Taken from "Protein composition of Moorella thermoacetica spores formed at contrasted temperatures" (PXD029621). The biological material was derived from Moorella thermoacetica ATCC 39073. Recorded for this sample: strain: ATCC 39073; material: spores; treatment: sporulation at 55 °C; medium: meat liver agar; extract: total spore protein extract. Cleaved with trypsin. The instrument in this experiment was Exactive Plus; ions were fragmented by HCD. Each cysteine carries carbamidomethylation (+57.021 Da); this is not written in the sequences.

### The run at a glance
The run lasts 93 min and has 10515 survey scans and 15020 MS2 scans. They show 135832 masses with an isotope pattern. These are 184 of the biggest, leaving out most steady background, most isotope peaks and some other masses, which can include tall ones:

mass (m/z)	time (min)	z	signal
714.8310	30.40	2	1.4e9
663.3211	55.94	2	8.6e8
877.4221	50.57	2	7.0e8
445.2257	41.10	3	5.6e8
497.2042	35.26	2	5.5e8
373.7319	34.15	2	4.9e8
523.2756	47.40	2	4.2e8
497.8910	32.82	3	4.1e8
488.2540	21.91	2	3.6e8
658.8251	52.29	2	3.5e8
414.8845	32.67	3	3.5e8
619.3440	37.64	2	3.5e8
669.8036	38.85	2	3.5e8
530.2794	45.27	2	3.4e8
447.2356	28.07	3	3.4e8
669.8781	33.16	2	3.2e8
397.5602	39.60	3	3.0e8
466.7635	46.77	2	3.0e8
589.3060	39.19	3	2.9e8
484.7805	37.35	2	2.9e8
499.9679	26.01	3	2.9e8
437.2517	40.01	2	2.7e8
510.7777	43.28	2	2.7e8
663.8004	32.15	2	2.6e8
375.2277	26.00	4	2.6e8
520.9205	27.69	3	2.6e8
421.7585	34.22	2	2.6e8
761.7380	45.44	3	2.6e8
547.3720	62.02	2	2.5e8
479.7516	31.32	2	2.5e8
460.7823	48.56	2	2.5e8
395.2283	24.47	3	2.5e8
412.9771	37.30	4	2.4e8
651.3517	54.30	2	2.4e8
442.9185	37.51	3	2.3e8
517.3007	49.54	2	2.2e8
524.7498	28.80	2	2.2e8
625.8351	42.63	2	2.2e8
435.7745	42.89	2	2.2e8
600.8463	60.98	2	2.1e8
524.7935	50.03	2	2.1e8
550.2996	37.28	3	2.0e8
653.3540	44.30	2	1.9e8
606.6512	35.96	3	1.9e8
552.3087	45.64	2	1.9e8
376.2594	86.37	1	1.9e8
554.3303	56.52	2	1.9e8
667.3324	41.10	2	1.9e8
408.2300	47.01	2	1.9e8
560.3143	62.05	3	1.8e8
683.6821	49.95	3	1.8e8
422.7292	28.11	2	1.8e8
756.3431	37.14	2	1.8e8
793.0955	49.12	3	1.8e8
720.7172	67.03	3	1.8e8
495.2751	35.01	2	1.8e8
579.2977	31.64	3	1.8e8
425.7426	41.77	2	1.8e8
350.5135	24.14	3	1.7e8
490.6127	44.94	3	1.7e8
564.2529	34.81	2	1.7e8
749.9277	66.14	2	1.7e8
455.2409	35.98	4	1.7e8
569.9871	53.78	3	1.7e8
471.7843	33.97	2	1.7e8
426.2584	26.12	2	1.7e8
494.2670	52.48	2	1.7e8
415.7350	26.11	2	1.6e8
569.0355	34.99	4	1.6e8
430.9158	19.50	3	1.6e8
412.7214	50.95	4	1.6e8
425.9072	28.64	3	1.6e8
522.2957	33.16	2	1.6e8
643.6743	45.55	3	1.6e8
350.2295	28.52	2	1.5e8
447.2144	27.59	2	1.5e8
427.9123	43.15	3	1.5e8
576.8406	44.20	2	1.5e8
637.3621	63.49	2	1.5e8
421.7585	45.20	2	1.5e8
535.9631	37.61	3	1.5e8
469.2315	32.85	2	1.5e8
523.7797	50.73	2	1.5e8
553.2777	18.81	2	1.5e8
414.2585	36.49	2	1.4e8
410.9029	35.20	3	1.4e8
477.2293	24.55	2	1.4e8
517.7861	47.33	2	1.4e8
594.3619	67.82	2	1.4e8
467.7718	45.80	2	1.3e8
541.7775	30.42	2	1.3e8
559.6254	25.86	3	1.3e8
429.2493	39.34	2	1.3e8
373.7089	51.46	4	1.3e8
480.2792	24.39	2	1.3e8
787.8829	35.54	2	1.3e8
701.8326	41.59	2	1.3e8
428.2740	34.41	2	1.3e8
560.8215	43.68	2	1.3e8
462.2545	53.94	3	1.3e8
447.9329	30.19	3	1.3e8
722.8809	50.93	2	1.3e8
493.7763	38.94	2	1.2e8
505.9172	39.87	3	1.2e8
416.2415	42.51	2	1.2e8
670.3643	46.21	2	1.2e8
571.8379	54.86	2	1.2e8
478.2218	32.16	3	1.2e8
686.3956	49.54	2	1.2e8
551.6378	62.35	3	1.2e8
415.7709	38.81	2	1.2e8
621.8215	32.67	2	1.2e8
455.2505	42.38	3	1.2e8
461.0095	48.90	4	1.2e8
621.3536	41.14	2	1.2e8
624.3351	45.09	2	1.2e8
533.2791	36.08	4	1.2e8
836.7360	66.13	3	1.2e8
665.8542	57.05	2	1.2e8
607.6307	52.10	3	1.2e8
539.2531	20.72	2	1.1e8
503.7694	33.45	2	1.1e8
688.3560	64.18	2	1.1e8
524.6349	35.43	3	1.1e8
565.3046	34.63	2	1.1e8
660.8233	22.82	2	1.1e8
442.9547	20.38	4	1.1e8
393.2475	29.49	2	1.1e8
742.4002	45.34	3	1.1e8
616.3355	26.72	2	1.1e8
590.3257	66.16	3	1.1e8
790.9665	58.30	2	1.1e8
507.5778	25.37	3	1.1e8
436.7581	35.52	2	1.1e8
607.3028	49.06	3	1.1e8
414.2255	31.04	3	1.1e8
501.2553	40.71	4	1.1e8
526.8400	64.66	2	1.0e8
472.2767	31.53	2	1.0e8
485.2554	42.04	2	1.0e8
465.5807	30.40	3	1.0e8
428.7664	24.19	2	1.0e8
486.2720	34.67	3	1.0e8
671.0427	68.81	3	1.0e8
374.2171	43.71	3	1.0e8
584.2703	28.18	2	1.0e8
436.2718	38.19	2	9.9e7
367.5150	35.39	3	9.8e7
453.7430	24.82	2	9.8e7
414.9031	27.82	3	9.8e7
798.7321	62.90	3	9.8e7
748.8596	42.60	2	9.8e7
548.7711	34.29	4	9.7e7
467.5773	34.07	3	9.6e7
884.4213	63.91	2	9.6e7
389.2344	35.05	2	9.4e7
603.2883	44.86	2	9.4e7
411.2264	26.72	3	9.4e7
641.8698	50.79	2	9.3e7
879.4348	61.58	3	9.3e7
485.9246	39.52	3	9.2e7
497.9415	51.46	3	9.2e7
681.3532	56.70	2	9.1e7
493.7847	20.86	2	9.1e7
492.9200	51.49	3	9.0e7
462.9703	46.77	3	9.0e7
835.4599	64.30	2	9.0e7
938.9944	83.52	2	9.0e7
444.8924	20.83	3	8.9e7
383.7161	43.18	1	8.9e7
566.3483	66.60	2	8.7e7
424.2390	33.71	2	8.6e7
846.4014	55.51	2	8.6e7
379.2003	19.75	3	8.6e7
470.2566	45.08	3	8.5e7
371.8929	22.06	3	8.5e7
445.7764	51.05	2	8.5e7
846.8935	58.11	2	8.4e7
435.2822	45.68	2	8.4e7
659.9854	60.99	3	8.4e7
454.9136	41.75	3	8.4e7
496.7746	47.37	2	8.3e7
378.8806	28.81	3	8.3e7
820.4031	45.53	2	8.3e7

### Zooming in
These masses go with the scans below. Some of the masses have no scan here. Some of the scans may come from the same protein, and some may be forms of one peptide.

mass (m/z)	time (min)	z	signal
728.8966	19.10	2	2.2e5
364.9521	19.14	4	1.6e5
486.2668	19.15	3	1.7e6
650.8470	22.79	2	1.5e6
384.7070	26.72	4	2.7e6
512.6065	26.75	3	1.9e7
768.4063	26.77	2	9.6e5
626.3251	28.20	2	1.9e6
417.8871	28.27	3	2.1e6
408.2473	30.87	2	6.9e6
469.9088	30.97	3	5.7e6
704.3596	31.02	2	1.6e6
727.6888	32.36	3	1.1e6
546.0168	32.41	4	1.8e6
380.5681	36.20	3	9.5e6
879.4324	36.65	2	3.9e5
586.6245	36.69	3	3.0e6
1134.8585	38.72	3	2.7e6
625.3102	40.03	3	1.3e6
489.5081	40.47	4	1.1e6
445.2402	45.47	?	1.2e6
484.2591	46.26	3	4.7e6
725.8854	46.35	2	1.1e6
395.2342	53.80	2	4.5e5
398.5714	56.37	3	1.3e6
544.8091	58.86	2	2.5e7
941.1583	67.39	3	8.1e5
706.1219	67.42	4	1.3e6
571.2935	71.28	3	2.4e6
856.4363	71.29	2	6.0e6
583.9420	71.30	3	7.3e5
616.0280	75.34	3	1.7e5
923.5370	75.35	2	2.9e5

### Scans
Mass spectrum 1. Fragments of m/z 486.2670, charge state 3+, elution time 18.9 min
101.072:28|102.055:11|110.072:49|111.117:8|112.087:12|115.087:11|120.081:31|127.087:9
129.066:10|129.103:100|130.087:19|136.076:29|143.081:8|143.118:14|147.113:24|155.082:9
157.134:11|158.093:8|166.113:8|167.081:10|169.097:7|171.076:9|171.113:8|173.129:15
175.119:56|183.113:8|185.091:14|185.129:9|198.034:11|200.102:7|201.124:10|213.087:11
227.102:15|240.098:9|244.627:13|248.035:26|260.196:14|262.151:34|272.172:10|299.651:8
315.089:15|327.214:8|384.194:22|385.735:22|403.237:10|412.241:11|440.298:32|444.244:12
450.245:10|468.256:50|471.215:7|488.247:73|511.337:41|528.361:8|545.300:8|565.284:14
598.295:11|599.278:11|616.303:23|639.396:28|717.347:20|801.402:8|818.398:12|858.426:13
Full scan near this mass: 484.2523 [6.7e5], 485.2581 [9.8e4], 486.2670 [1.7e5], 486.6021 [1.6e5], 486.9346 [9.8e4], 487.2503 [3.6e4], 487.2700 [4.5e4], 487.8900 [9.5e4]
Peak labels:
y(4) 488.247
y(1) 175.119
b(5) 511.337
y(2) 262.151
b(4) 440.298
imm(Q) 101.072
b(6) 639.396
y(5) 616.303
y(6) 717.347
y(4)++ 244.627
y(7) 818.398
imm(R-NH3) 112.087
b(8)-H2O++ 412.241
imm(E) 102.055
y(5)-H2O 598.295
y(5)-NH3 599.278
b(3) 327.214
y(1)-NH3 158.093
y(5)-H2O++ 299.651
y(4)-NH3 471.215
Sequences that fit:
#1 RAVLAQTTQPESR [secure]

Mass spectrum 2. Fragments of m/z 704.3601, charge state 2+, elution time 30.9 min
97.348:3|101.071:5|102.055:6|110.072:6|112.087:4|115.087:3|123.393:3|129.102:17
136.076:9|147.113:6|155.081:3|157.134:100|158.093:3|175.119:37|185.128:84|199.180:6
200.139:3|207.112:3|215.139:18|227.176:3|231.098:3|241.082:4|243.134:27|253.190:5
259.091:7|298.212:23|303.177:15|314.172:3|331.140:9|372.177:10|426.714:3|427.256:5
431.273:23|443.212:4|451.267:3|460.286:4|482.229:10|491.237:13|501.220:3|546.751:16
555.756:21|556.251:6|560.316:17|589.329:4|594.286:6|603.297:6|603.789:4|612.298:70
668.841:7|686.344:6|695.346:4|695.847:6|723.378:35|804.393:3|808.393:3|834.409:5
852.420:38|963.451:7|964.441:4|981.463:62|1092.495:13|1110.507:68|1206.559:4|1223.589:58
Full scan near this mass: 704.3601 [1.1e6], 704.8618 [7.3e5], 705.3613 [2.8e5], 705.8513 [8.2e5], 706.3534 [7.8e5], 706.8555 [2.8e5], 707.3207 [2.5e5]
Peak labels:
a(2) 157.134
b(2) 185.128
y(9)++ 612.298
y(8) 1110.507
y(7) 981.463
y(9) 1223.589
y(6) 852.420
y(1) 175.119
y(5) 723.378
int(LE) 243.134
y(3) 431.273
b(3) 298.212
y(8)++ 555.756
int(LE-CO) 215.139
y(4) 560.316
y(8)-H2O++ 546.751
y(2) 303.177
y(7)++ 491.237
y(8)-H2O 1092.495
y(7)-H2O++ 482.229
int(LEE) 372.177
imm(Y) 136.076
y(10)++ 668.841
y(7)-H2O 963.451
int(EE) 259.091
p-NH3++ 695.847
imm(E) 102.055
y(9)-H2O++ 603.297
int(IL-CO) 199.180
b(4) 427.256
imm(Q) 101.071
y(6)-H2O 834.409
int(EE-H2O) 241.082
y(7)-NH3 964.441
y(9)-NH3 1206.559
y(9)-NH3++ 603.789
imm(R-NH3) 112.087
int(EE-CO) 231.098
y(1)-NH3 158.093
int(LEEE) 501.220
y(6)++ 426.714
int(IL) 227.176
Sequences that fit:
#1 AILEEEYEKQR [secure]

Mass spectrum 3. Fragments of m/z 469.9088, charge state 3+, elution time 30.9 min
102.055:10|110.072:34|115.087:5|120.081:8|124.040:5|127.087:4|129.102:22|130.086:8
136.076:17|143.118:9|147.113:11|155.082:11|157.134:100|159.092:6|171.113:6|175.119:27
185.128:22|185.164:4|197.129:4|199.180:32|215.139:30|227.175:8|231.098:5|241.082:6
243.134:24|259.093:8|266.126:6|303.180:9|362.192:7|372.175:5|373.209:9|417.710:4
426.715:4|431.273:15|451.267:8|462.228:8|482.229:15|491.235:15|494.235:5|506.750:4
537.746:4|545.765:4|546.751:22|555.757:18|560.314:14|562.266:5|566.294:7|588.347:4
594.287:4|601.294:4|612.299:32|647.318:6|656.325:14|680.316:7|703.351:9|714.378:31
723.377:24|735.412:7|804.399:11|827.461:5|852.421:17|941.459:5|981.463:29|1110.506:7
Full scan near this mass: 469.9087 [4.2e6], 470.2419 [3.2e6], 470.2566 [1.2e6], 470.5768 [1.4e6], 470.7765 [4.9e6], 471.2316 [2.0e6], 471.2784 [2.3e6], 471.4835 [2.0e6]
Same neutral mass as scan 2, in a different charge state and at about the same time. Recurring here: that scan's y(5), y(6), y(6)++, y(7), y(7)++, y(8), y(8)++ and y(9)++.
Peak labels:
a(2) 157.134
y(9)++ 612.299
int(LE-CO) 215.139
y(7) 981.463
y(1) 175.119
int(LE) 243.134
y(5) 723.377
y(8)-H2O++ 546.751
b(2) 185.128
y(8)++ 555.757
imm(Y) 136.076
y(6) 852.421
y(7)++ 491.235
y(7)-H2O++ 482.229
y(3) 431.273
y(4) 560.314
imm(E) 102.055
y(2) 303.180
int(EE) 259.093
y(8) 1110.506
y(5)++ 362.192
int(EE-H2O) 241.082
int(EE-CO) 231.098
int(LEE) 372.175
y(6)++ 426.715
y(6)-H2O++ 417.710
Sequences that fit:
#1 AILEEEYEKQR [secure]
Likely also present: LILNNPEK, charge 2, m/z 470.78; its peaks: y(1) 147.113, b(2) 227.175, y(3) 373.209, y(5) 601.294, y(6) 714.378, y(7) 827.461

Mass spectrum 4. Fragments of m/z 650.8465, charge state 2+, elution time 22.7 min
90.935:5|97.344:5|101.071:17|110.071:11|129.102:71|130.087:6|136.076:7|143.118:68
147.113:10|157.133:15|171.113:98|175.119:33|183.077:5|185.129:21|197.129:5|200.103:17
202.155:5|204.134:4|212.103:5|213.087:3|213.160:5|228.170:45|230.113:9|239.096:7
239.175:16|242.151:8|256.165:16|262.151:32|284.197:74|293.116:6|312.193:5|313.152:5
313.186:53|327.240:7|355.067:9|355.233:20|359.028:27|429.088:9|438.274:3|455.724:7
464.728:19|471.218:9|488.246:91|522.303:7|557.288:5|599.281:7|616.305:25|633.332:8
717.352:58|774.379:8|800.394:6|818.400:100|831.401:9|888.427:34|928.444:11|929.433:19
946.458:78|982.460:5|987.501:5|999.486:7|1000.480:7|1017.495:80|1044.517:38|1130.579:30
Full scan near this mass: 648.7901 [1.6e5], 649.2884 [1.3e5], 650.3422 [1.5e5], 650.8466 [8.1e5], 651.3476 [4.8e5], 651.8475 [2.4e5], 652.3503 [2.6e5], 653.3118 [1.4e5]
Relative to scan 1, the neutral mass is about 156.10 Da lighter. The peaks in common include that scan's y(1), y(2), y(4), y(5), y(6) and y(7). Shifted by that mass: that scan's b(3) to 171.113 (b(2) here), b(4) to 284.197 (b(3) here), b(5) to 355.233 (b(4) here).
Peak labels:
y(7) 818.400
b(2) 171.113
y(4) 488.246
y(9) 1017.495
y(8) 946.458
b(3) 284.197
a(2) 143.118
y(6) 717.352
int(LAQ) 313.186
y(1) 175.119
y(2) 262.151
y(10) 1130.579
y(5) 616.305
int(LA) 185.129
b(4) 355.233
y(8)-H2O++ 464.728
y(8)-NH3 929.433
imm(Q) 101.071
int(AQ) 200.103
int(LA-CO) 157.133
y(8)-H2O 928.444
y(4)-NH3 471.218
int(QT) 230.113
a(4) 327.240
y(9)-H2O 999.486
y(5)-NH3 599.281
y(7)-H2O 800.394
int(QT-H2O) 212.103
int(VL) 213.160
Sequences that fit:
#1 AVLAQTTQPESR [secure]

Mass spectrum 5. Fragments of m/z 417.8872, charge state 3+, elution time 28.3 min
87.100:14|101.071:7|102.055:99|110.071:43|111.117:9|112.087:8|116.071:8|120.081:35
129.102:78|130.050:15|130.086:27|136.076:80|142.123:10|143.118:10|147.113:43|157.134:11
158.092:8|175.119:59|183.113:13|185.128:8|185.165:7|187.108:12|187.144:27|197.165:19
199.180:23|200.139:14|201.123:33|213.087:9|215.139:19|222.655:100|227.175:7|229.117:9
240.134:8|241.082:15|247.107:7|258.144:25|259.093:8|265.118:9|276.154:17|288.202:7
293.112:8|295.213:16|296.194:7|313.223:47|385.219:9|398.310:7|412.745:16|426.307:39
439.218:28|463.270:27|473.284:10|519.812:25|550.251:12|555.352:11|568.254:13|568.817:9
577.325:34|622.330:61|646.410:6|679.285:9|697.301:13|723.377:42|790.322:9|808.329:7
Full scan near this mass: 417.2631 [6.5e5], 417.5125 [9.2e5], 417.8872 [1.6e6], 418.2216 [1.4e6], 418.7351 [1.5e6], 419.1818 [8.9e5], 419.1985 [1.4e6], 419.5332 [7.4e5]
Peak labels:
imm(E) 102.055
imm(Y) 136.076
y(1)-H2O 129.102
b(3) 313.223
y(1) 147.113
b(4) 426.307
y(3) 439.218
y(1)-NH3 130.086
y(2)-H2O 258.144
y(2) 276.154
b(3)-H2O 295.213
b(2) 200.139
b(2)-NH3 183.113
y(5) 697.301
y(4)-H2O 550.251
b(5) 555.352
y(6)-H2O 808.329
a(4) 398.310
b(3)-NH3 296.194
Sequences that fit:
#1 KAILEEEYEK [secure]

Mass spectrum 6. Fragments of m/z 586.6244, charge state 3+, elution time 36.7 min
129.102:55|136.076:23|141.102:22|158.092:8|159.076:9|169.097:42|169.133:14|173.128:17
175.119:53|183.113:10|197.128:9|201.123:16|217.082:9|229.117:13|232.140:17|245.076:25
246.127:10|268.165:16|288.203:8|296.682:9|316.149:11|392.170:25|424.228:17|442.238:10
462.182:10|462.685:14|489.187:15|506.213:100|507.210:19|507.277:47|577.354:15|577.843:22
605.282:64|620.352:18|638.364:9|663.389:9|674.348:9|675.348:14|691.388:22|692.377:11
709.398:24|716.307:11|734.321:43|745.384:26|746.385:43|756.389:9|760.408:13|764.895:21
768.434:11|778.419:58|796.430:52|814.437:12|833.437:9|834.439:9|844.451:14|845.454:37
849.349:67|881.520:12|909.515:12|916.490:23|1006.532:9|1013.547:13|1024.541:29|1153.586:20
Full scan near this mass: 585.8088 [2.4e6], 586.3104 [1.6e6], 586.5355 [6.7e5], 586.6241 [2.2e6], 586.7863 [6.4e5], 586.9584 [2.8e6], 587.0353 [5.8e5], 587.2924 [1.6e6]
Peak labels:
y(4) 506.213
y(7) 849.349
y(5) 605.282
b(8)-H2O 778.419
y(1) 175.119
b(8) 796.430
y(6) 734.321
b(10) 1024.541
int(DE) 245.076
y(3) 392.170
b(7) 709.398
b(7)-H2O 691.388
b(11) 1153.586
b(6)-H2O 620.352
y(2) 232.140
int(SL-CO) 173.128
b(4)-H2O 424.228
int(SL) 201.123
int(PVA) 268.165
y(4)-NH3 489.187
int(PV-CO) 169.133
int(LD) 229.117
b(9) 909.515
a(9) 881.520
b(7)-NH3 692.377
int(SLD) 316.149
a(8) 768.434
y(6)-H2O 716.307
int(SL-H2O) 183.113
b(4) 442.238
b(6) 638.364
b(10)-H2O 1006.532
int(DE-CO) 217.082
int(PV) 197.128
a(2) 159.076
y(1)-NH3 158.092
Sequences that fit:
#1 EGVRPVASLDEVNCGR [secure]

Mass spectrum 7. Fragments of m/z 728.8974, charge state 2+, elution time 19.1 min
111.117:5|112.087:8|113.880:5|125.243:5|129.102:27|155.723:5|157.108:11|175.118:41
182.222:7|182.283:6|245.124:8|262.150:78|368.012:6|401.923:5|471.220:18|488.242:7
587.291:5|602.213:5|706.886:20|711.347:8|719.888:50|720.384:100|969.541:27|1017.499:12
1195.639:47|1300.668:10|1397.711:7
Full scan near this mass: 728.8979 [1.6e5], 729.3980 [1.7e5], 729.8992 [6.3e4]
Same neutral mass as scan 1, at another charge and at about the same time. Shared peaks include scan 1's y(1), y(2) and y(4).
Peak labels:
p-NH3++ 720.384
y(2) 262.150
p-H2O++ 719.888
b(11) 1195.639
y(1) 175.118
b(9) 969.541
y(4)-NH3 471.220
y(9) 1017.499
y(1)-H2O 157.108
y(12) 1300.668
imm(R-NH3) 112.087
y(2)-NH3 245.124
y(4) 488.242
Sequences that fit:
#1 RAVLAQTTQPESR [probable]

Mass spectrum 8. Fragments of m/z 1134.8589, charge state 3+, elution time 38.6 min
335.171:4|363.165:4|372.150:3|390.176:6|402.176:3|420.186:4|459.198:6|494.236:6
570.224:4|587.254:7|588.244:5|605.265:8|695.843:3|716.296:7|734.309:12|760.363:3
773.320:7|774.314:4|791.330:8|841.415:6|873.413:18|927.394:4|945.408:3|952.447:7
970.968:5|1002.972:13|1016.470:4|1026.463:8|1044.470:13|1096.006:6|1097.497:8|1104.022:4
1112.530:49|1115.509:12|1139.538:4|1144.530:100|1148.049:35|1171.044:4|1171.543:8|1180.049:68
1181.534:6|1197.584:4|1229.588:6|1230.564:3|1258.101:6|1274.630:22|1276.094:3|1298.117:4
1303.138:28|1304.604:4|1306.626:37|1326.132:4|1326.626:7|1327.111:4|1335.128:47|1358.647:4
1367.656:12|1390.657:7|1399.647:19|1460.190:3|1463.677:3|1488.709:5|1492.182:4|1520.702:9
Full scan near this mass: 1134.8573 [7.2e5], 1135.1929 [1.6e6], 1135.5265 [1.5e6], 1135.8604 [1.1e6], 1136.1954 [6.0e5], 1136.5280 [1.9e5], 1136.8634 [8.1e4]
Peak labels:
y(20)++ 1144.530
y(21)++ 1180.049
y(20)-CH4SO++ 1112.530
y(25)++ 1335.128
y(24)++ 1306.626
y(21)-CH4SO++ 1148.049
y(25)-CH4SO++ 1303.138
y(26)++ 1399.647
y(14)++ 873.413
y(17)++ 1002.972
b(12) 1044.470
b(8) 734.309
b(13) 1115.509
y(26)-CH4SO++ 1367.656
y(29)++ 1520.702
b(13)-H2O 1097.497
b(12)-H2O 1026.463
b(7) 605.265
y(21)-NH3++ 1171.543
b(9) 791.330
b(9)-H2O 773.320
b(8)-H2O 716.296
b(7)-H2O 587.254
y(26)-H2O++ 1390.657
y(16)++ 952.447
y(25)-NH3++ 1326.626
int(FGGQ) 390.176
y(14)-CH4SO++ 841.415
y(19)++ 1096.006
y(22)++ 1229.588
b(6)-H2O 459.198
y(23)++ 1258.101
y(17)-CH4SO++ 970.968
b(7)-NH3 588.244
y(29)-CH4SO++ 1488.709
y(28)++ 1492.182
y(21)-H2O++ 1171.044
a(4) 335.171
y(24)-NH3++ 1298.117
a(12) 1016.470
y(22)-CH4SO++ 1197.584
b(11)-H2O 927.394
b(5) 420.186
b(4) 363.165
y(25)-H2O++ 1326.132
int(GGQE) 372.150
y(11)++ 695.843
b(11) 945.408
y(28)-CH4SO++ 1460.190
b(5)-H2O 402.176
y(27)++ 1463.677
y(12)++ 760.363
Sequences that fit:
#1 SGAFGGQEGPGVAPGETGTPEEQRNEM(ox)QQITAR [secure]

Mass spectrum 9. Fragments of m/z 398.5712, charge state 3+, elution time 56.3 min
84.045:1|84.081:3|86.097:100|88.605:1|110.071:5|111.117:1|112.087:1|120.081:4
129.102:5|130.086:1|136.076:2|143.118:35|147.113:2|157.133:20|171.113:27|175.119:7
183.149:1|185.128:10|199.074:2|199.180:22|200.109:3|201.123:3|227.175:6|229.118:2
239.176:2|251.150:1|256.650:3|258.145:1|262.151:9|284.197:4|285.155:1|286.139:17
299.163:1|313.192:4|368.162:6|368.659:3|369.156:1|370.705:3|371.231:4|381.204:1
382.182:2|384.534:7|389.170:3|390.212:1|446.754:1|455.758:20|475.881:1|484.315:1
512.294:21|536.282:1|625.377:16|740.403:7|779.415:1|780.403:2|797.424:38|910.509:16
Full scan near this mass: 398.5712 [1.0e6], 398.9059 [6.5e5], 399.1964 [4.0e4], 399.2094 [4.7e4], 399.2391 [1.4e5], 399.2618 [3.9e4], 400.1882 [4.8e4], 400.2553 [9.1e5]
Peak labels:
imm(L/I) 86.097
y(7) 797.424
a(2) 143.118
b(2) 171.113
int(IL-CO) 199.180
y(4) 512.294
int(AI-CO) 157.133
y(8)++ 455.758
int(LGD) 286.139
y(8) 910.509
y(5) 625.377
int(AI) 185.128
y(2) 262.151
y(6) 740.403
y(1) 175.119
int(IL) 227.175
imm(H) 110.071
y(5)++ 313.192
b(3) 284.197
y(4)++ 256.650
y(6)++ 370.705
y(3)++ 200.109
int(DI-CO) 201.123
y(3)-NH3 382.182
y(7)-NH3 780.403
int(DI) 229.118
y(8)-H2O++ 446.754
imm(R-NH3) 112.087
y(7)-H2O++ 390.212
y(7)-H2O 779.415
int(LH) 251.150
Sequences that fit:
#1 VAILGDILHSR [secure]

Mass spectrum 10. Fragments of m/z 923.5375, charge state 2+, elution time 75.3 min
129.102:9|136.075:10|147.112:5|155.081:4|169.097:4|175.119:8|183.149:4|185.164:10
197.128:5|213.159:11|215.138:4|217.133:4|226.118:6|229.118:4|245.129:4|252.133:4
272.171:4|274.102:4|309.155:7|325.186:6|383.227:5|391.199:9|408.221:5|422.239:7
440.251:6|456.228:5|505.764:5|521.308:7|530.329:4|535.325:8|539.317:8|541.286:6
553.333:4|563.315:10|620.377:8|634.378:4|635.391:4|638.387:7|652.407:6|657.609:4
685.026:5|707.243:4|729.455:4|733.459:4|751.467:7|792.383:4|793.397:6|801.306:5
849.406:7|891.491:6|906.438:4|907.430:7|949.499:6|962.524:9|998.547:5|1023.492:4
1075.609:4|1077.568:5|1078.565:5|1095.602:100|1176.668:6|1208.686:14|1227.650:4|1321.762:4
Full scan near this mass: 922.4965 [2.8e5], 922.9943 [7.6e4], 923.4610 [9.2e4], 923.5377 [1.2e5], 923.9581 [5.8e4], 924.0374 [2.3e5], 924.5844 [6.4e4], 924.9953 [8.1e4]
Peak labels:
y(10) 1095.602
y(11) 1208.686
y(1)-H2O 129.102
b(7)-H2O 620.377
b(7) 638.387
b(8) 751.467
int(GPA) 226.118
int(VGPA) 325.186
y(1) 147.112
int(PATL) 383.227
y(10)-NH3 1078.565
y(9) 998.547
y(12) 1321.762
y(5) 530.329
b(8)-H2O 733.459
Sequences that fit:
#1 VVGPATLIPPEIENLGVK [probable]
Likely also present: TGDVDLATLAGSLAPYGVK, charge 2, m/z 924.49; its peaks: b(3) 274.102, y(5) 563.315, y(9) 891.491, y(10) 962.524, y(11) 1075.609

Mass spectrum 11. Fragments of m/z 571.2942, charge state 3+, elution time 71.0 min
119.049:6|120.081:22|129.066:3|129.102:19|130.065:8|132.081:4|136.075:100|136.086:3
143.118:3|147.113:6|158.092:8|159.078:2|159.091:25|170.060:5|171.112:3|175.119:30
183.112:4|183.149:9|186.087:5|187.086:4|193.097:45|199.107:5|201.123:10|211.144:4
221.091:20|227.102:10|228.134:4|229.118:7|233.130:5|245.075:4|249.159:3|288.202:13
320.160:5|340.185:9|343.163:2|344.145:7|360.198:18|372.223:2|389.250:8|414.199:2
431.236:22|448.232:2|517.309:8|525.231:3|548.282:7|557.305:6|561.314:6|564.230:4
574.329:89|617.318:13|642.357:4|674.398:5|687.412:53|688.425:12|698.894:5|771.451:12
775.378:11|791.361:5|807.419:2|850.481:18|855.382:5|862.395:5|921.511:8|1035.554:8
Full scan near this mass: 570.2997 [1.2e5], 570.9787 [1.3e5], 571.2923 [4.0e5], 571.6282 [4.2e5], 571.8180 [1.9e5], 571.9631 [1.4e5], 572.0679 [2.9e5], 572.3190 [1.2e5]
Peak labels:
imm(Y) 136.075
y(5) 574.329
y(6) 687.412
a(2) 193.097
y(1) 175.119
b(2) 221.091
y(7) 850.481
y(2) 288.202
int(VE-CO) 201.123
y(3) 389.250
y(1)-NH3 158.092
y(4) 517.309
y(8) 921.511
y(9) 1035.554
int(VED) 344.145
int(VE) 229.118
y(5)-NH3 557.305
b(8) 862.395
b(3) 320.160
int(NA) 186.087
b(7) 791.361
b(5) 564.230
int(LN) 228.134
int(ED) 245.075
int(LG) 171.112
int(LG-CO) 143.118
int(DLNA) 414.199
y(3)-NH3 372.223
int(DLN) 343.163
Sequences that fit:
#1 GYVEDLNAYLGQTLR [secure]

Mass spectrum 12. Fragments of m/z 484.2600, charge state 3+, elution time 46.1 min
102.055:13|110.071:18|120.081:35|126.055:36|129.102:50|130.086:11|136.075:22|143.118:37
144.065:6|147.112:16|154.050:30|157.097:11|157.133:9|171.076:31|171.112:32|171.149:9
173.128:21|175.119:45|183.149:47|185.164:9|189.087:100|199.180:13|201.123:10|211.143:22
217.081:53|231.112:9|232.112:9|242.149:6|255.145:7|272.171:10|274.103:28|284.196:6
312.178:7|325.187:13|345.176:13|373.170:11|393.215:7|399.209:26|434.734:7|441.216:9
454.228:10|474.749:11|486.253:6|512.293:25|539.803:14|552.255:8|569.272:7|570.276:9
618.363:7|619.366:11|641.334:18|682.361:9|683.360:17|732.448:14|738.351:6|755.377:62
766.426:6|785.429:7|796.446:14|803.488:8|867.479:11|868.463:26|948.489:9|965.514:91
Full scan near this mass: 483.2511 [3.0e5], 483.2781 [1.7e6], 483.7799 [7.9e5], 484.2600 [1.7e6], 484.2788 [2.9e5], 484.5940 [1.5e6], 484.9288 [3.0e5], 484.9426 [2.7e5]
Peak labels:
a(2) 189.087
y(8) 965.514
y(6) 755.377
b(2) 217.081
int(GV-CO) 129.102
int(IP-CO) 183.149
y(1) 175.119
b(3) 274.103
y(7) 868.463
y(3) 399.209
y(4) 512.293
int(IP) 211.143
int(LS-CO) 173.128
y(5) 641.334
imm(H) 110.071
y(9)++ 539.803
imm(E) 102.055
int(PLN) 325.187
a(4) 345.176
y(8)-NH3++ 474.749
int(GV) 157.097
b(4) 373.170
int(LS) 201.123
int(PLNE) 454.228
y(8)-NH3 948.489
y(2) 312.178
y(7)++ 434.734
y(6)-NH3 738.351
b(5) 486.253
Sequences that fit:
#1 SEGVIPLNELSHR [secure]
Likely also present: VAIIQFM(ox)K, charge 2, m/z 483.28; its peaks: y(1) 147.112, b(2) 171.112, b(3) 284.196, y(3) 441.216, y(4) 569.272, y(5) 682.361

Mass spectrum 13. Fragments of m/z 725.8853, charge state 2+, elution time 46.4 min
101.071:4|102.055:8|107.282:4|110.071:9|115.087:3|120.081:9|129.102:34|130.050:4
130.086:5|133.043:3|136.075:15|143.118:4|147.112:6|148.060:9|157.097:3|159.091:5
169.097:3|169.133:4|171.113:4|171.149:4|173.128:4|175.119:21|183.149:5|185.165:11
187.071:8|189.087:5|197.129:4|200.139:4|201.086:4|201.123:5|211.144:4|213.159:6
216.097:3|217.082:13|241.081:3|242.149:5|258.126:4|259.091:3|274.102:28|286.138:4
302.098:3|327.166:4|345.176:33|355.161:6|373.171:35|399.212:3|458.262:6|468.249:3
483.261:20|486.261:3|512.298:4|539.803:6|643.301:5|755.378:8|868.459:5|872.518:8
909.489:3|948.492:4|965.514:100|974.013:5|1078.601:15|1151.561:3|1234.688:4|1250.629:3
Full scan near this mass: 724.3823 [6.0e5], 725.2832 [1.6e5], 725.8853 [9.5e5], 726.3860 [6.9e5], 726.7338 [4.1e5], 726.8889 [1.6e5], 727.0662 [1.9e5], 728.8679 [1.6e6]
Same neutral mass as scan 12, in a different charge state and at about the same time. Recurring here: that scan's b(4), y(1), y(3), y(4), y(6), y(7), y(8) and y(9)++.
Peak labels:
y(8) 965.514
b(4) 373.171
int(GV-CO) 129.102
a(4) 345.176
b(3) 274.102
y(1) 175.119
y(8)++ 483.261
y(9) 1078.601
b(2) 217.082
int(VI-CO) 185.165
imm(H) 110.071
y(6) 755.378
imm(E) 102.055
int(EG) 187.071
b(4)-H2O 355.161
y(9)++ 539.803
int(VI) 213.159
int(LS) 201.123
a(2) 189.087
int(IP-CO) 183.149
y(7) 868.459
y(11) 1234.688
y(8)-NH3 948.492
y(4) 512.298
int(IP) 211.144
int(EGV) 286.138
int(LS-CO) 173.128
int(GV) 157.097
y(3) 399.212
b(5)-H2O 468.249
Sequences that fit:
#1 SEGVIPLNELSHR [secure]

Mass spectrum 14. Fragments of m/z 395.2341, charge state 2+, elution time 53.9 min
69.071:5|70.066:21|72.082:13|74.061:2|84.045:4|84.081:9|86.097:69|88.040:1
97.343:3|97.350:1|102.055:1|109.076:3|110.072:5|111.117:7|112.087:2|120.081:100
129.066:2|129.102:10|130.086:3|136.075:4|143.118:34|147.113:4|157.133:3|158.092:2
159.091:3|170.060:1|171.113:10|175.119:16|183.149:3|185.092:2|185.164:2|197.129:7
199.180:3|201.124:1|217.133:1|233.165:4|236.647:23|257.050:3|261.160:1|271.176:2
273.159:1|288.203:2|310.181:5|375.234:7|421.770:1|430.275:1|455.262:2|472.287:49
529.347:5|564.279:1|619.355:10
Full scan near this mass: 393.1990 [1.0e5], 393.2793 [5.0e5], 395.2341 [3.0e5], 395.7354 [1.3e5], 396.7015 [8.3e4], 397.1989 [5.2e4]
Peak labels:
imm(F) 120.081
imm(L/I) 86.097
y(4) 472.287
a(2) 143.118
y(4)++ 236.647
imm(P) 70.066
y(1) 175.119
b(2) 171.113
y(5) 619.355
y(3) 375.234
y(5)++ 310.181
int(LF-CO) 233.165
y(2) 288.203
y(1)-NH3 158.092
y(2)-NH3 271.176
int(PS) 185.092
imm(R-NH3) 112.087
y(4)-NH3 455.262
int(LF) 261.160
int(SL) 201.124
Sequences that fit:
#1 GLFPSLR [secure]

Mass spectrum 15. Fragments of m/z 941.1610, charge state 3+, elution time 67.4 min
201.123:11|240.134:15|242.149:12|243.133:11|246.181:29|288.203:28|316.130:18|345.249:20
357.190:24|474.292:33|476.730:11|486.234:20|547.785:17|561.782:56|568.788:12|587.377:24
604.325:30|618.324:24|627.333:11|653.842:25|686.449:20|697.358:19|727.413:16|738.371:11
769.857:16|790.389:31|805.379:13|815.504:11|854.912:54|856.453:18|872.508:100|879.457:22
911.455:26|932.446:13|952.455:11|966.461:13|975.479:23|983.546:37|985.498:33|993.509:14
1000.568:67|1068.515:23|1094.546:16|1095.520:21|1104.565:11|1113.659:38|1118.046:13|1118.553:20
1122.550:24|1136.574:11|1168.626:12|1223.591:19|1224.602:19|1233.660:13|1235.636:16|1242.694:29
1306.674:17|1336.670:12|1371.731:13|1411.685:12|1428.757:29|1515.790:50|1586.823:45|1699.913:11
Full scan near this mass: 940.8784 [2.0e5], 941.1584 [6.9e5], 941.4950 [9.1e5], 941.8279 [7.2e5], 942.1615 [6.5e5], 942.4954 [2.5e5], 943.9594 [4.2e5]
Peak labels:
y(8) 872.508
y(9) 1000.568
b(9)++ 561.782
b(15)++ 854.912
y(14) 1515.790
y(15) 1586.823
y(10) 1113.659
y(9)-NH3 983.546
y(4) 474.292
b(8) 985.498
b(14)++ 790.389
y(11) 1242.694
y(13) 1428.757
y(2) 246.181
b(16)++ 911.455
b(11)++ 653.842
b(10)++ 618.324
b(3) 357.190
y(5) 587.377
b(9) 1122.550
b(19)++ 1068.515
b(17)++ 975.479
y(3) 345.249
b(20)++ 13C 1118.553
y(6) 686.449
b(4) 486.234
b(12)++ 697.358
b(7) 856.453
int(WE) 316.130
b(11) 1306.674
b(10) 1235.636
b(6) 727.413
b(20)++ 1118.046
y(12) 1371.731
int(IQ) 242.149
y(21)++ 1168.626
int(LE) 243.133
y(16) 1699.913
y(20)++ 1104.565
Sequences that fit:
#1 VAWEKLEEHLASGEEIQGEVIEVVK [secure]

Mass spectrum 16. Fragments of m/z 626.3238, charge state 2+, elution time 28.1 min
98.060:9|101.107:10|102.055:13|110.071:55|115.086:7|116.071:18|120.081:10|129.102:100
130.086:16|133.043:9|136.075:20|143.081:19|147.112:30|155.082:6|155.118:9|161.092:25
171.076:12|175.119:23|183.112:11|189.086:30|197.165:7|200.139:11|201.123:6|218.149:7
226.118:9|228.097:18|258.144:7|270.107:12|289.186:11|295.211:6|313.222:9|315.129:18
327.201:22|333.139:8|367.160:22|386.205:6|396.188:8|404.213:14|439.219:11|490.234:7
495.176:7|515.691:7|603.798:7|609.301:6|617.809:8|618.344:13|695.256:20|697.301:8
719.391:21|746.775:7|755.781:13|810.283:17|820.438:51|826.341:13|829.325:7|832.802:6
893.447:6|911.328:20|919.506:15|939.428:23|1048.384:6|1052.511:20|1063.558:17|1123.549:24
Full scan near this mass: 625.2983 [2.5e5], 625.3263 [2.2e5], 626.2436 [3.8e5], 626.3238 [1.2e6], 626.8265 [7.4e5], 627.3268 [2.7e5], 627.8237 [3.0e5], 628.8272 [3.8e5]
The same neutral mass as scan 5, in a different charge state and at about the same time. The peaks in common include that scan's b(2), b(3), y(1), y(3) and y(5).
Peak labels:
y(1)-H2O 129.102
y(1) 147.112
y(9) 1123.549
y(7) 939.428
y(8) 1052.511
imm(Y) 136.075
y(1)-NH3 130.086
imm(E) 102.055
y(6) 826.341
y(3) 439.219
b(2) 200.139
b(2)-NH3 183.112
a(1) 101.107
b(3) 313.222
y(5) 697.301
p-NH3++ 617.809
y(2)-H2O 258.144
b(3)-H2O 295.211
Sequences that fit:
#1 KAILEEEYEK [probable]
Likely also present: STGSVTTTIDAAK, charge 2, m/z 626.32; its peaks: b(2) 189.086, y(2) 218.149, y(3) 289.186, b(4) 333.139, y(4) 404.213, y(6) 618.344, y(7) 719.391, y(8) 820.438, y(9) 919.506, y(11) 1063.558

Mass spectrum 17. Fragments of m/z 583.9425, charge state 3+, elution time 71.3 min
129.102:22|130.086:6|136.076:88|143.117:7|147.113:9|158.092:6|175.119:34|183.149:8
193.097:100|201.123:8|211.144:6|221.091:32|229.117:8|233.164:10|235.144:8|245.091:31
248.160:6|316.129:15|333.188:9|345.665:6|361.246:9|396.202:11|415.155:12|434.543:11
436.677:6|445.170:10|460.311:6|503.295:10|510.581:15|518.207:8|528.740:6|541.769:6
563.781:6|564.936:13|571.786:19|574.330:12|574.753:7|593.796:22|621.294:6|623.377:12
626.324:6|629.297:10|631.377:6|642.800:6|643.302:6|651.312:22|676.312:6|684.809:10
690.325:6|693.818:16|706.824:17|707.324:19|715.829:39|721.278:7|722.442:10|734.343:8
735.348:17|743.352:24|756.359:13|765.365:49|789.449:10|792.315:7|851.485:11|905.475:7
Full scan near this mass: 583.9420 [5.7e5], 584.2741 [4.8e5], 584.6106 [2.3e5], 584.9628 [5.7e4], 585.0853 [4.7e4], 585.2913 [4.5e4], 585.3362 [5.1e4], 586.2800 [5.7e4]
Peak labels:
a(2) 193.097
imm(Y) 136.076
y(13)++ 765.365
y(12)++ 715.829
y(1) 175.119
b(2) 221.091
y(11)++ 651.312
y(12)-NH3++ 707.324
y(12)-H2O++ 706.824
y(13)+++ 510.581
y(13)-H2O++ 756.359
y(14)+++ 564.936
y(5) 574.330
int(VE) 229.117
int(VE-CO) 201.123
y(11)-NH3++ 13C 643.302
y(1)-NH3 158.092
y(11)-NH3++ 642.800
Sequences that fit:
#1 GYVEDLNAYLGQTLR, carrying a calcium ion in place of two protons (+37.947 Da) at an undetermined site [outside chance]
#2 KGHLGLCFACGDTASR [outside chance]
More than one peptide fits the precursor and some of the fragments.

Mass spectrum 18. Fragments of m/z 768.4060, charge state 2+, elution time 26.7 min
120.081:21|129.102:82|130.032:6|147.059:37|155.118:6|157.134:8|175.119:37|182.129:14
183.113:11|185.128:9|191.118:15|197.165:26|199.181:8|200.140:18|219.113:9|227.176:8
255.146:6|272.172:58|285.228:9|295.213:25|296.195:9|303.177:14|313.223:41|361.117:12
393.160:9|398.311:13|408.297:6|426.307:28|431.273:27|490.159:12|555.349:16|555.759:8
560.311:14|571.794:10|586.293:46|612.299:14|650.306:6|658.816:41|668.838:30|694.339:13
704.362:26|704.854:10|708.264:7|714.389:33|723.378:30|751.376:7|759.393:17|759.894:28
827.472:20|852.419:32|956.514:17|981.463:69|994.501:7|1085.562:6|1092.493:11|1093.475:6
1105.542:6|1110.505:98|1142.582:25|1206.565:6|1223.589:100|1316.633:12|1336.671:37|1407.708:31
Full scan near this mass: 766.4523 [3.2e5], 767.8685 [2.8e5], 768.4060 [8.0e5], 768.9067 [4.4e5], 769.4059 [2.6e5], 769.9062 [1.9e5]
Relative to scan 2, this peptide measures about 128.09 Da heavier. Shared peaks include scan 2's y(5), y(6), y(7), y(8), y(8)++, y(9), y(9)++ and y(10)++. Shifted by that mass: that scan's b(2) to 313.223 (b(3) here), b(3) to 426.307 (b(4) here), b(4) to 555.349 (b(5) here).
Peak labels:
y(9) 1223.589
y(8) 1110.505
y(7) 981.463
b(3) 313.223
y(1) 175.119
y(10) 1336.671
y(6) 852.419
y(11) 1407.708
y(5) 723.378
y(10)++ 668.838
b(4) 426.307
p-NH3++ 759.894
y(3) 431.273
y(11)++ 704.362
b(3)-H2O 295.213
b(2) 200.140
p-H2O++ 759.393
b(5) 555.349
y(4) 560.311
b(2)-H2O 182.129
y(2) 303.177
y(9)++ 612.299
a(4) 398.311
y(8)-H2O 1092.493
b(2)-NH3 183.113
b(3)-NH3 296.195
a(3) 285.228
int(AI) 185.128
y(8)++ 555.759
int(IL) 227.176
int(AI-CO) 157.134
int(IL-CO) 199.181
b(9) 1105.542
y(8)-NH3 1093.475
b(4)-H2O 408.297
y(9)-NH3 1206.565
Sequences that fit:
#1 KAILEEEYEKQR [secure]

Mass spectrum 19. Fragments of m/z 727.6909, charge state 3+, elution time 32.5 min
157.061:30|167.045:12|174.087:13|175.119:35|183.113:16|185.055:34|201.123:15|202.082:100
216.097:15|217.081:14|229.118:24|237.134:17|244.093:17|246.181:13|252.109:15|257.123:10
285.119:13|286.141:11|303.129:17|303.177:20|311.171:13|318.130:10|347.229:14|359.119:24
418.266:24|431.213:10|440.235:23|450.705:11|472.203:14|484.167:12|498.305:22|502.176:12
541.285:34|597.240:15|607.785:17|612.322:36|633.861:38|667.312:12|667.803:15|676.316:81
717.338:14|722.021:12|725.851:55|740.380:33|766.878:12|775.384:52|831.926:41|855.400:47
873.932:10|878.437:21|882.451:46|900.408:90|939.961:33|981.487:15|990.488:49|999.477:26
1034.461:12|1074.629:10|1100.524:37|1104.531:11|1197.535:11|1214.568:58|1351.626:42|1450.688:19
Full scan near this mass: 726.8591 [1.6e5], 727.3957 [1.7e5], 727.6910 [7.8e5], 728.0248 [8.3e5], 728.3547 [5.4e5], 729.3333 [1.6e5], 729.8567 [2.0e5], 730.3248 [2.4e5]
Peak labels:
b(2) 202.082
y(7) 900.408
y(11)++ 676.316
y(10) 1214.568
y(12)++ 725.851
y(13)++ 775.384
y(17)++ 990.488
y(15)++ 882.451
y(11) 1351.626
y(14)++ 831.926
y(9) 1100.524
y(5) 612.322
y(1) 175.119
b(2)-NH3 185.055
y(4) 541.285
y(6) 740.380
y(16)++ 939.961
y(8) 999.477
y(3) 440.235
y(2) 303.177
y(12) 1450.688
b(3) 303.129
y(10)++ 607.785
int(VH) 237.134
int(TV-H2O) 183.113
int(HN) 252.109
y(11)-NH3++ 667.803
int(TV) 201.123
int(NT) 216.097
y(12)-NH3++ 717.338
int(TD) 217.081
a(2) 174.087
b(3)-H2O 285.119
y(13)-NH3++ 766.878
b(5)-NH3 502.176
y(11)-H2O++ 667.312
y(7)++ 450.705
y(10)-NH3 1197.535
int(TDT) 318.130
y(15)-NH3++ 873.932
int(TDTL) 431.213
Sequences that fit:
#1 SNTDTLVVHNTVCQATHQR [probable]
Likely also present: LDGADPEGANHSVDQCVATVK, charge 3, m/z 728.34; its peaks: b(2) 229.118, y(2) 246.181, b(3) 286.141, y(3) 347.229, y(4) 418.266, b(5) 472.203

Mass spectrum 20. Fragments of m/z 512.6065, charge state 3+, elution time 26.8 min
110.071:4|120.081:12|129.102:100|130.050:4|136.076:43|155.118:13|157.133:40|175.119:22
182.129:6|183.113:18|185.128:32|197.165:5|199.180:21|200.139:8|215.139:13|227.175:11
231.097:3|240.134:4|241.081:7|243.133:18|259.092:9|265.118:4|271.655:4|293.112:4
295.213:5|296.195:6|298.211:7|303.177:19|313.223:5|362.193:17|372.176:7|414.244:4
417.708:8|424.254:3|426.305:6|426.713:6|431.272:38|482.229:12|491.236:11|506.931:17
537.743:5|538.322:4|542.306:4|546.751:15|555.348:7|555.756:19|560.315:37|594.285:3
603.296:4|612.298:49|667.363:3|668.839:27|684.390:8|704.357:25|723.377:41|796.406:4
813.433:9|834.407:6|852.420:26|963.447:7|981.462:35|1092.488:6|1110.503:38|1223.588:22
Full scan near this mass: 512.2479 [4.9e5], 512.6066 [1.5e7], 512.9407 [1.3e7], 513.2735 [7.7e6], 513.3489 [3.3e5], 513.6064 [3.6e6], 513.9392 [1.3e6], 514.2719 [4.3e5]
Same neutral mass as scan 18, at another charge and at about the same time. Recurring here: that scan's y(6), y(7), y(8), y(8)++, y(9), y(9)++, y(10)++ and y(11)++.
Peak labels:
y(9)++ 612.298
imm(Y) 136.076
y(5) 723.377
int(AI-CO) 157.133
y(8) 1110.503
y(3) 431.272
y(4) 560.315
y(7) 981.462
int(AI) 185.128
y(10)++ 668.839
y(6) 852.420
y(11)++ 704.357
y(1) 175.119
y(9) 1223.588
int(IL-CO) 199.180
y(2) 303.177
y(8)++ 555.756
int(LE) 243.133
b(2)-NH3 183.113
p-NH3+++ 506.931
y(5)++ 362.193
y(8)-H2O++ 546.751
int(LE-CO) 215.139
y(7)-H2O++ 482.229
int(IL) 227.175
y(7)++ 491.236
int(EE) 259.092
b(7) 813.433
b(2) 200.139
b(6) 684.390
y(6)-H2O++ 417.708
b(5) 555.348
int(LEE) 372.176
int(AIL) 298.211
y(7)-H2O 963.447
int(EE-H2O) 241.081
b(2)-H2O 182.129
b(3)-NH3 296.195
b(4) 426.305
y(8)-H2O 1092.488
y(6)++ 426.713
y(6)-H2O 834.407
b(3)-H2O 295.213
b(3) 313.223
int(EY-CO) 265.118
y(9)-H2O++ 603.296
b(5)-NH3 538.322
y(4)-H2O 542.306
b(7)-NH3 796.406
y(3)-NH3 414.244
y(4)-H2O++ 271.655
int(EY) 293.112
int(EE-CO) 231.097
b(6)-NH3 667.363
Sequences that fit:
#1 KAILEEEYEKQR [secure]

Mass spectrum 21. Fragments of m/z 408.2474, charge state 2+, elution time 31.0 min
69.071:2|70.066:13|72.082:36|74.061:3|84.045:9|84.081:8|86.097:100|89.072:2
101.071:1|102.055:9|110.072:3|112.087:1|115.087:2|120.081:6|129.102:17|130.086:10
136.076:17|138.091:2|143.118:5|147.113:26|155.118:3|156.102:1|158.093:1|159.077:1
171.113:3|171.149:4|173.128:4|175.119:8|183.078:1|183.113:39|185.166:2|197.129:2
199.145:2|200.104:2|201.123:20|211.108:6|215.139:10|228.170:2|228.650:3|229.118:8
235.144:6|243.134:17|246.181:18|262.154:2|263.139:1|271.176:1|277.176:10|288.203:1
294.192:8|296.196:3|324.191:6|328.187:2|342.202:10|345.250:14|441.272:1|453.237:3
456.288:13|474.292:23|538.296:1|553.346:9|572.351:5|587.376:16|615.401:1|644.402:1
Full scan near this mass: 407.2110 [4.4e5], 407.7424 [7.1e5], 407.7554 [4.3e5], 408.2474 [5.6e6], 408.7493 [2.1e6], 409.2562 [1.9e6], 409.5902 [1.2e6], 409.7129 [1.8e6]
Relative to scan 15, this peptide measures about 2005.98 Da lighter. Shared peaks include scan 15's y(2), y(3), y(4) and y(5).
Peak labels:
imm(L/I) 86.097
imm(V) 72.082
y(1) 147.113
y(4) 474.292
a(2) 201.123
y(2) 246.181
y(1)-H2O 129.102
int(IE) 243.134
y(5) 587.376
y(3) 345.250
b(3) 342.202
y(1)-NH3 130.086
int(IE-CO) 215.139
imm(E-H2O) 84.045
a(1) 102.055
b(2) 229.118
y(5)++ 294.192
imm(K-NH3) 84.081
b(2)-H2O 211.108
b(3)-H2O 324.191
int(VV-CO) 171.149
b(4)-H2O 453.237
int(EVV) 328.187
int(VV) 199.145
y(2)-H2O 228.170
int(VIEV) 441.272
Sequences that fit:
#1 EVIEVVK [secure]

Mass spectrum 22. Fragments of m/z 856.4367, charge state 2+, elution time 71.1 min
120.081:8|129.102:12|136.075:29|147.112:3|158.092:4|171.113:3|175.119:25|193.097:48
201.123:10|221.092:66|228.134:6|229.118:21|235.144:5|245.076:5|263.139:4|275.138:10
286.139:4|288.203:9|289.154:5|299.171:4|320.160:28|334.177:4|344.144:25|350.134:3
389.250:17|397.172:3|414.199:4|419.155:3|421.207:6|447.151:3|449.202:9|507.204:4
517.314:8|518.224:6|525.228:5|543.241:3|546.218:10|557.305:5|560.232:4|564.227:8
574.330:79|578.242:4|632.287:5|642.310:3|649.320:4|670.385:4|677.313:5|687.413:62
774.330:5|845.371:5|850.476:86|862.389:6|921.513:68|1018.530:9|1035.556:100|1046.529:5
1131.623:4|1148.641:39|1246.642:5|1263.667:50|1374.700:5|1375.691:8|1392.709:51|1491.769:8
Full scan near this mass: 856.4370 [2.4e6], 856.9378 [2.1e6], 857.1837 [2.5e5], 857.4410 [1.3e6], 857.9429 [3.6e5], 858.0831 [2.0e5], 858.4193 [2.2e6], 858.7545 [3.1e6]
Same neutral mass as scan 11, at another charge and at about the same time. Shared peaks include scan 11's y(2), y(3), y(4), y(5), y(6), y(7), y(8) and y(9).
Peak labels:
y(9) 1035.556
y(7) 850.476
y(5) 574.330
y(8) 921.513
b(2) 221.092
y(6) 687.413
y(12) 1392.709
y(11) 1263.667
a(2) 193.097
y(10) 1148.641
imm(Y) 136.075
b(3) 320.160
y(1) 175.119
int(VED) 344.144
int(VE) 229.118
y(3) 389.250
int(VE-CO) 201.123
b(5)-H2O 546.218
y(2) 288.203
b(4) 449.202
y(9)-NH3 1018.530
y(4) 517.314
b(5) 564.227
y(12)-NH3 1375.691
y(13) 1491.769
b(8) 862.389
int(LN) 228.134
a(4) 421.207
y(12)-H2O 1374.700
y(11)-NH3 1246.642
int(ED) 245.076
b(8)-NH3 845.371
int(YV-CO) 235.144
b(6) 677.313
b(7)-NH3 774.330
y(5)-NH3 557.305
int(YLG) 334.177
int(DLNA) 414.199
int(LNA) 299.171
y(10)-NH3 1131.623
a(6) 649.320
int(YV) 263.139
int(YVED) 507.204
y(6)-NH3 670.385
y(1)-NH3 158.092
int(LG) 171.113
Sequences that fit:
#1 GYVEDLNAYLGQTLR [secure]

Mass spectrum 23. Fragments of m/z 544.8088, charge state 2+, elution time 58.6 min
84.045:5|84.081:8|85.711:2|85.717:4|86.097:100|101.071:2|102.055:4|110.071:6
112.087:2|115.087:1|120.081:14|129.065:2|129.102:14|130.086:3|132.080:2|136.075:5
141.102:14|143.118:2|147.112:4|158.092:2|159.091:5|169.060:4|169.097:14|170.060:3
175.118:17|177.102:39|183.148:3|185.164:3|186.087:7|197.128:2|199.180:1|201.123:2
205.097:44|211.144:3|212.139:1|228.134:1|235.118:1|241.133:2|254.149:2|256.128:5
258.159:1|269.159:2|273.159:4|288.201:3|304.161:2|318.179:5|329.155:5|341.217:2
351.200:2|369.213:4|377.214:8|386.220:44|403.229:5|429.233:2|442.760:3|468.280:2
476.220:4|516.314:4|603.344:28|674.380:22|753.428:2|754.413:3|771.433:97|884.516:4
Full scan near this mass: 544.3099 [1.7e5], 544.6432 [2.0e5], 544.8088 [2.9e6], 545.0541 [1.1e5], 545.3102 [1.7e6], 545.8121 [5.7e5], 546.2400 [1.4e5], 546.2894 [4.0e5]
Peak labels:
imm(L/I) 86.097
y(7) 771.433
b(2) 205.097
y(7)++ 386.220
a(2) 177.102
y(5) 603.344
y(6) 674.380
y(1) 175.118
int(PA-CO) 141.102
int(PA) 169.097
imm(F) 120.081
y(7)-H2O++ 377.214
y(3) 403.229
b(3) 318.179
int(PAS) 256.128
imm(E-H2O) 84.045
y(4) 516.314
int(LPAS) 369.213
imm(E) 102.055
y(8) 884.516
int(LP-CO) 183.148
y(7)-NH3 754.413
int(LP) 211.144
y(8)++ 442.760
y(2) 304.161
int(PASLV) 468.280
imm(R-NH3) 112.087
y(7)-H2O 753.428
y(1)-NH3 158.092
int(SLVE) 429.233
int(SL) 201.123
Sequences that fit:
#1 GFLPASLVER [secure]

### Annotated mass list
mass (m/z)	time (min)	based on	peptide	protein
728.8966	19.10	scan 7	RAVLAQTTQPESR	ispH
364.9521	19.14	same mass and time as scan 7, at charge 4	RAVLAQTTQPESR	ispH
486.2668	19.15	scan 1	RAVLAQTTQPESR	ispH
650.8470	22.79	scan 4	AVLAQTTQPESR	ispH
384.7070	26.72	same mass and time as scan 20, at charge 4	KAILEEEYEKQR	ispH
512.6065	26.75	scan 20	KAILEEEYEKQR	ispH
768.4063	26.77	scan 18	KAILEEEYEKQR	ispH
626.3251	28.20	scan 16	KAILEEEYEK	ispH
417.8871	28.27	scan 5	KAILEEEYEK	ispH
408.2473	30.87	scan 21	EVIEVVK	ispH
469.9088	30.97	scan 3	AILEEEYEKQR	ispH
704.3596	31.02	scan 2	AILEEEYEKQR	ispH
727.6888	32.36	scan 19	SNTDTLVVHNTVCQATHQR	ispH
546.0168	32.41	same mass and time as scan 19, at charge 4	SNTDTLVVHNTVCQATHQR	ispH
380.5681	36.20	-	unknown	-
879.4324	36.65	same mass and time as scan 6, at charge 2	EGVRPVASLDEVNCGR	ispH
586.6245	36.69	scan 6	EGVRPVASLDEVNCGR	ispH
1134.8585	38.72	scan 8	SGAFGGQEGPGVAPGETGTPEEQRNEM(ox)QQITAR	ispH
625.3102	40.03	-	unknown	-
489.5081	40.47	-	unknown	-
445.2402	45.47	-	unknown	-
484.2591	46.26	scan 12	SEGVIPLNELSHR	ispH
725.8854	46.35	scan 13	SEGVIPLNELSHR	ispH
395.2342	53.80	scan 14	GLFPSLR	pyrB
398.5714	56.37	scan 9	VAILGDILHSR	pyrB
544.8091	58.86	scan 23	GFLPASLVER	ispH
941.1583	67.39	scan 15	VAWEKLEEHLASGEEIQGEVIEVVK	ispH
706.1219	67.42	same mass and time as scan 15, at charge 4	VAWEKLEEHLASGEEIQGEVIEVVK	ispH
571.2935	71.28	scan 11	GYVEDLNAYLGQTLR	ispH
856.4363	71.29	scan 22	GYVEDLNAYLGQTLR	ispH
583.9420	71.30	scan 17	GYVEDLNAYLGQTLR and a calcium ion in place of two protons (+37.947 Da), position not fixed by the fragments (only a guess)	ispH, if the peptide is right
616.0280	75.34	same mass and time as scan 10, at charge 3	VVGPATLIPPEIENLGVK	pyrB
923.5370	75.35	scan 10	VVGPATLIPPEIENLGVK	pyrB

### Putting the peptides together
- Scans 1, 2, 3, 4, 5, 6, 7, 8, 11, 12, 13, 15, 16, 18, 19, 20, 21, 22 and 23: 13 peptides of 4-hydroxy-3-methylbut-2-enyl diphosphate reductase (ispH, Q2RIU7). These scans cover residues 48-63, 151-163, 173-191, 326-358, 388-400, 440-464, 475-499 and 517-528 of its 736 residues. Scan 17 may belong here too.
- Scans 9, 10 and 14: 3 peptides of Aspartate carbamoyltransferase catalytic subunit (pyrB, Q2RK43). These scans cover residues 159-169, 187-204 and 232-238 of its 307 residues.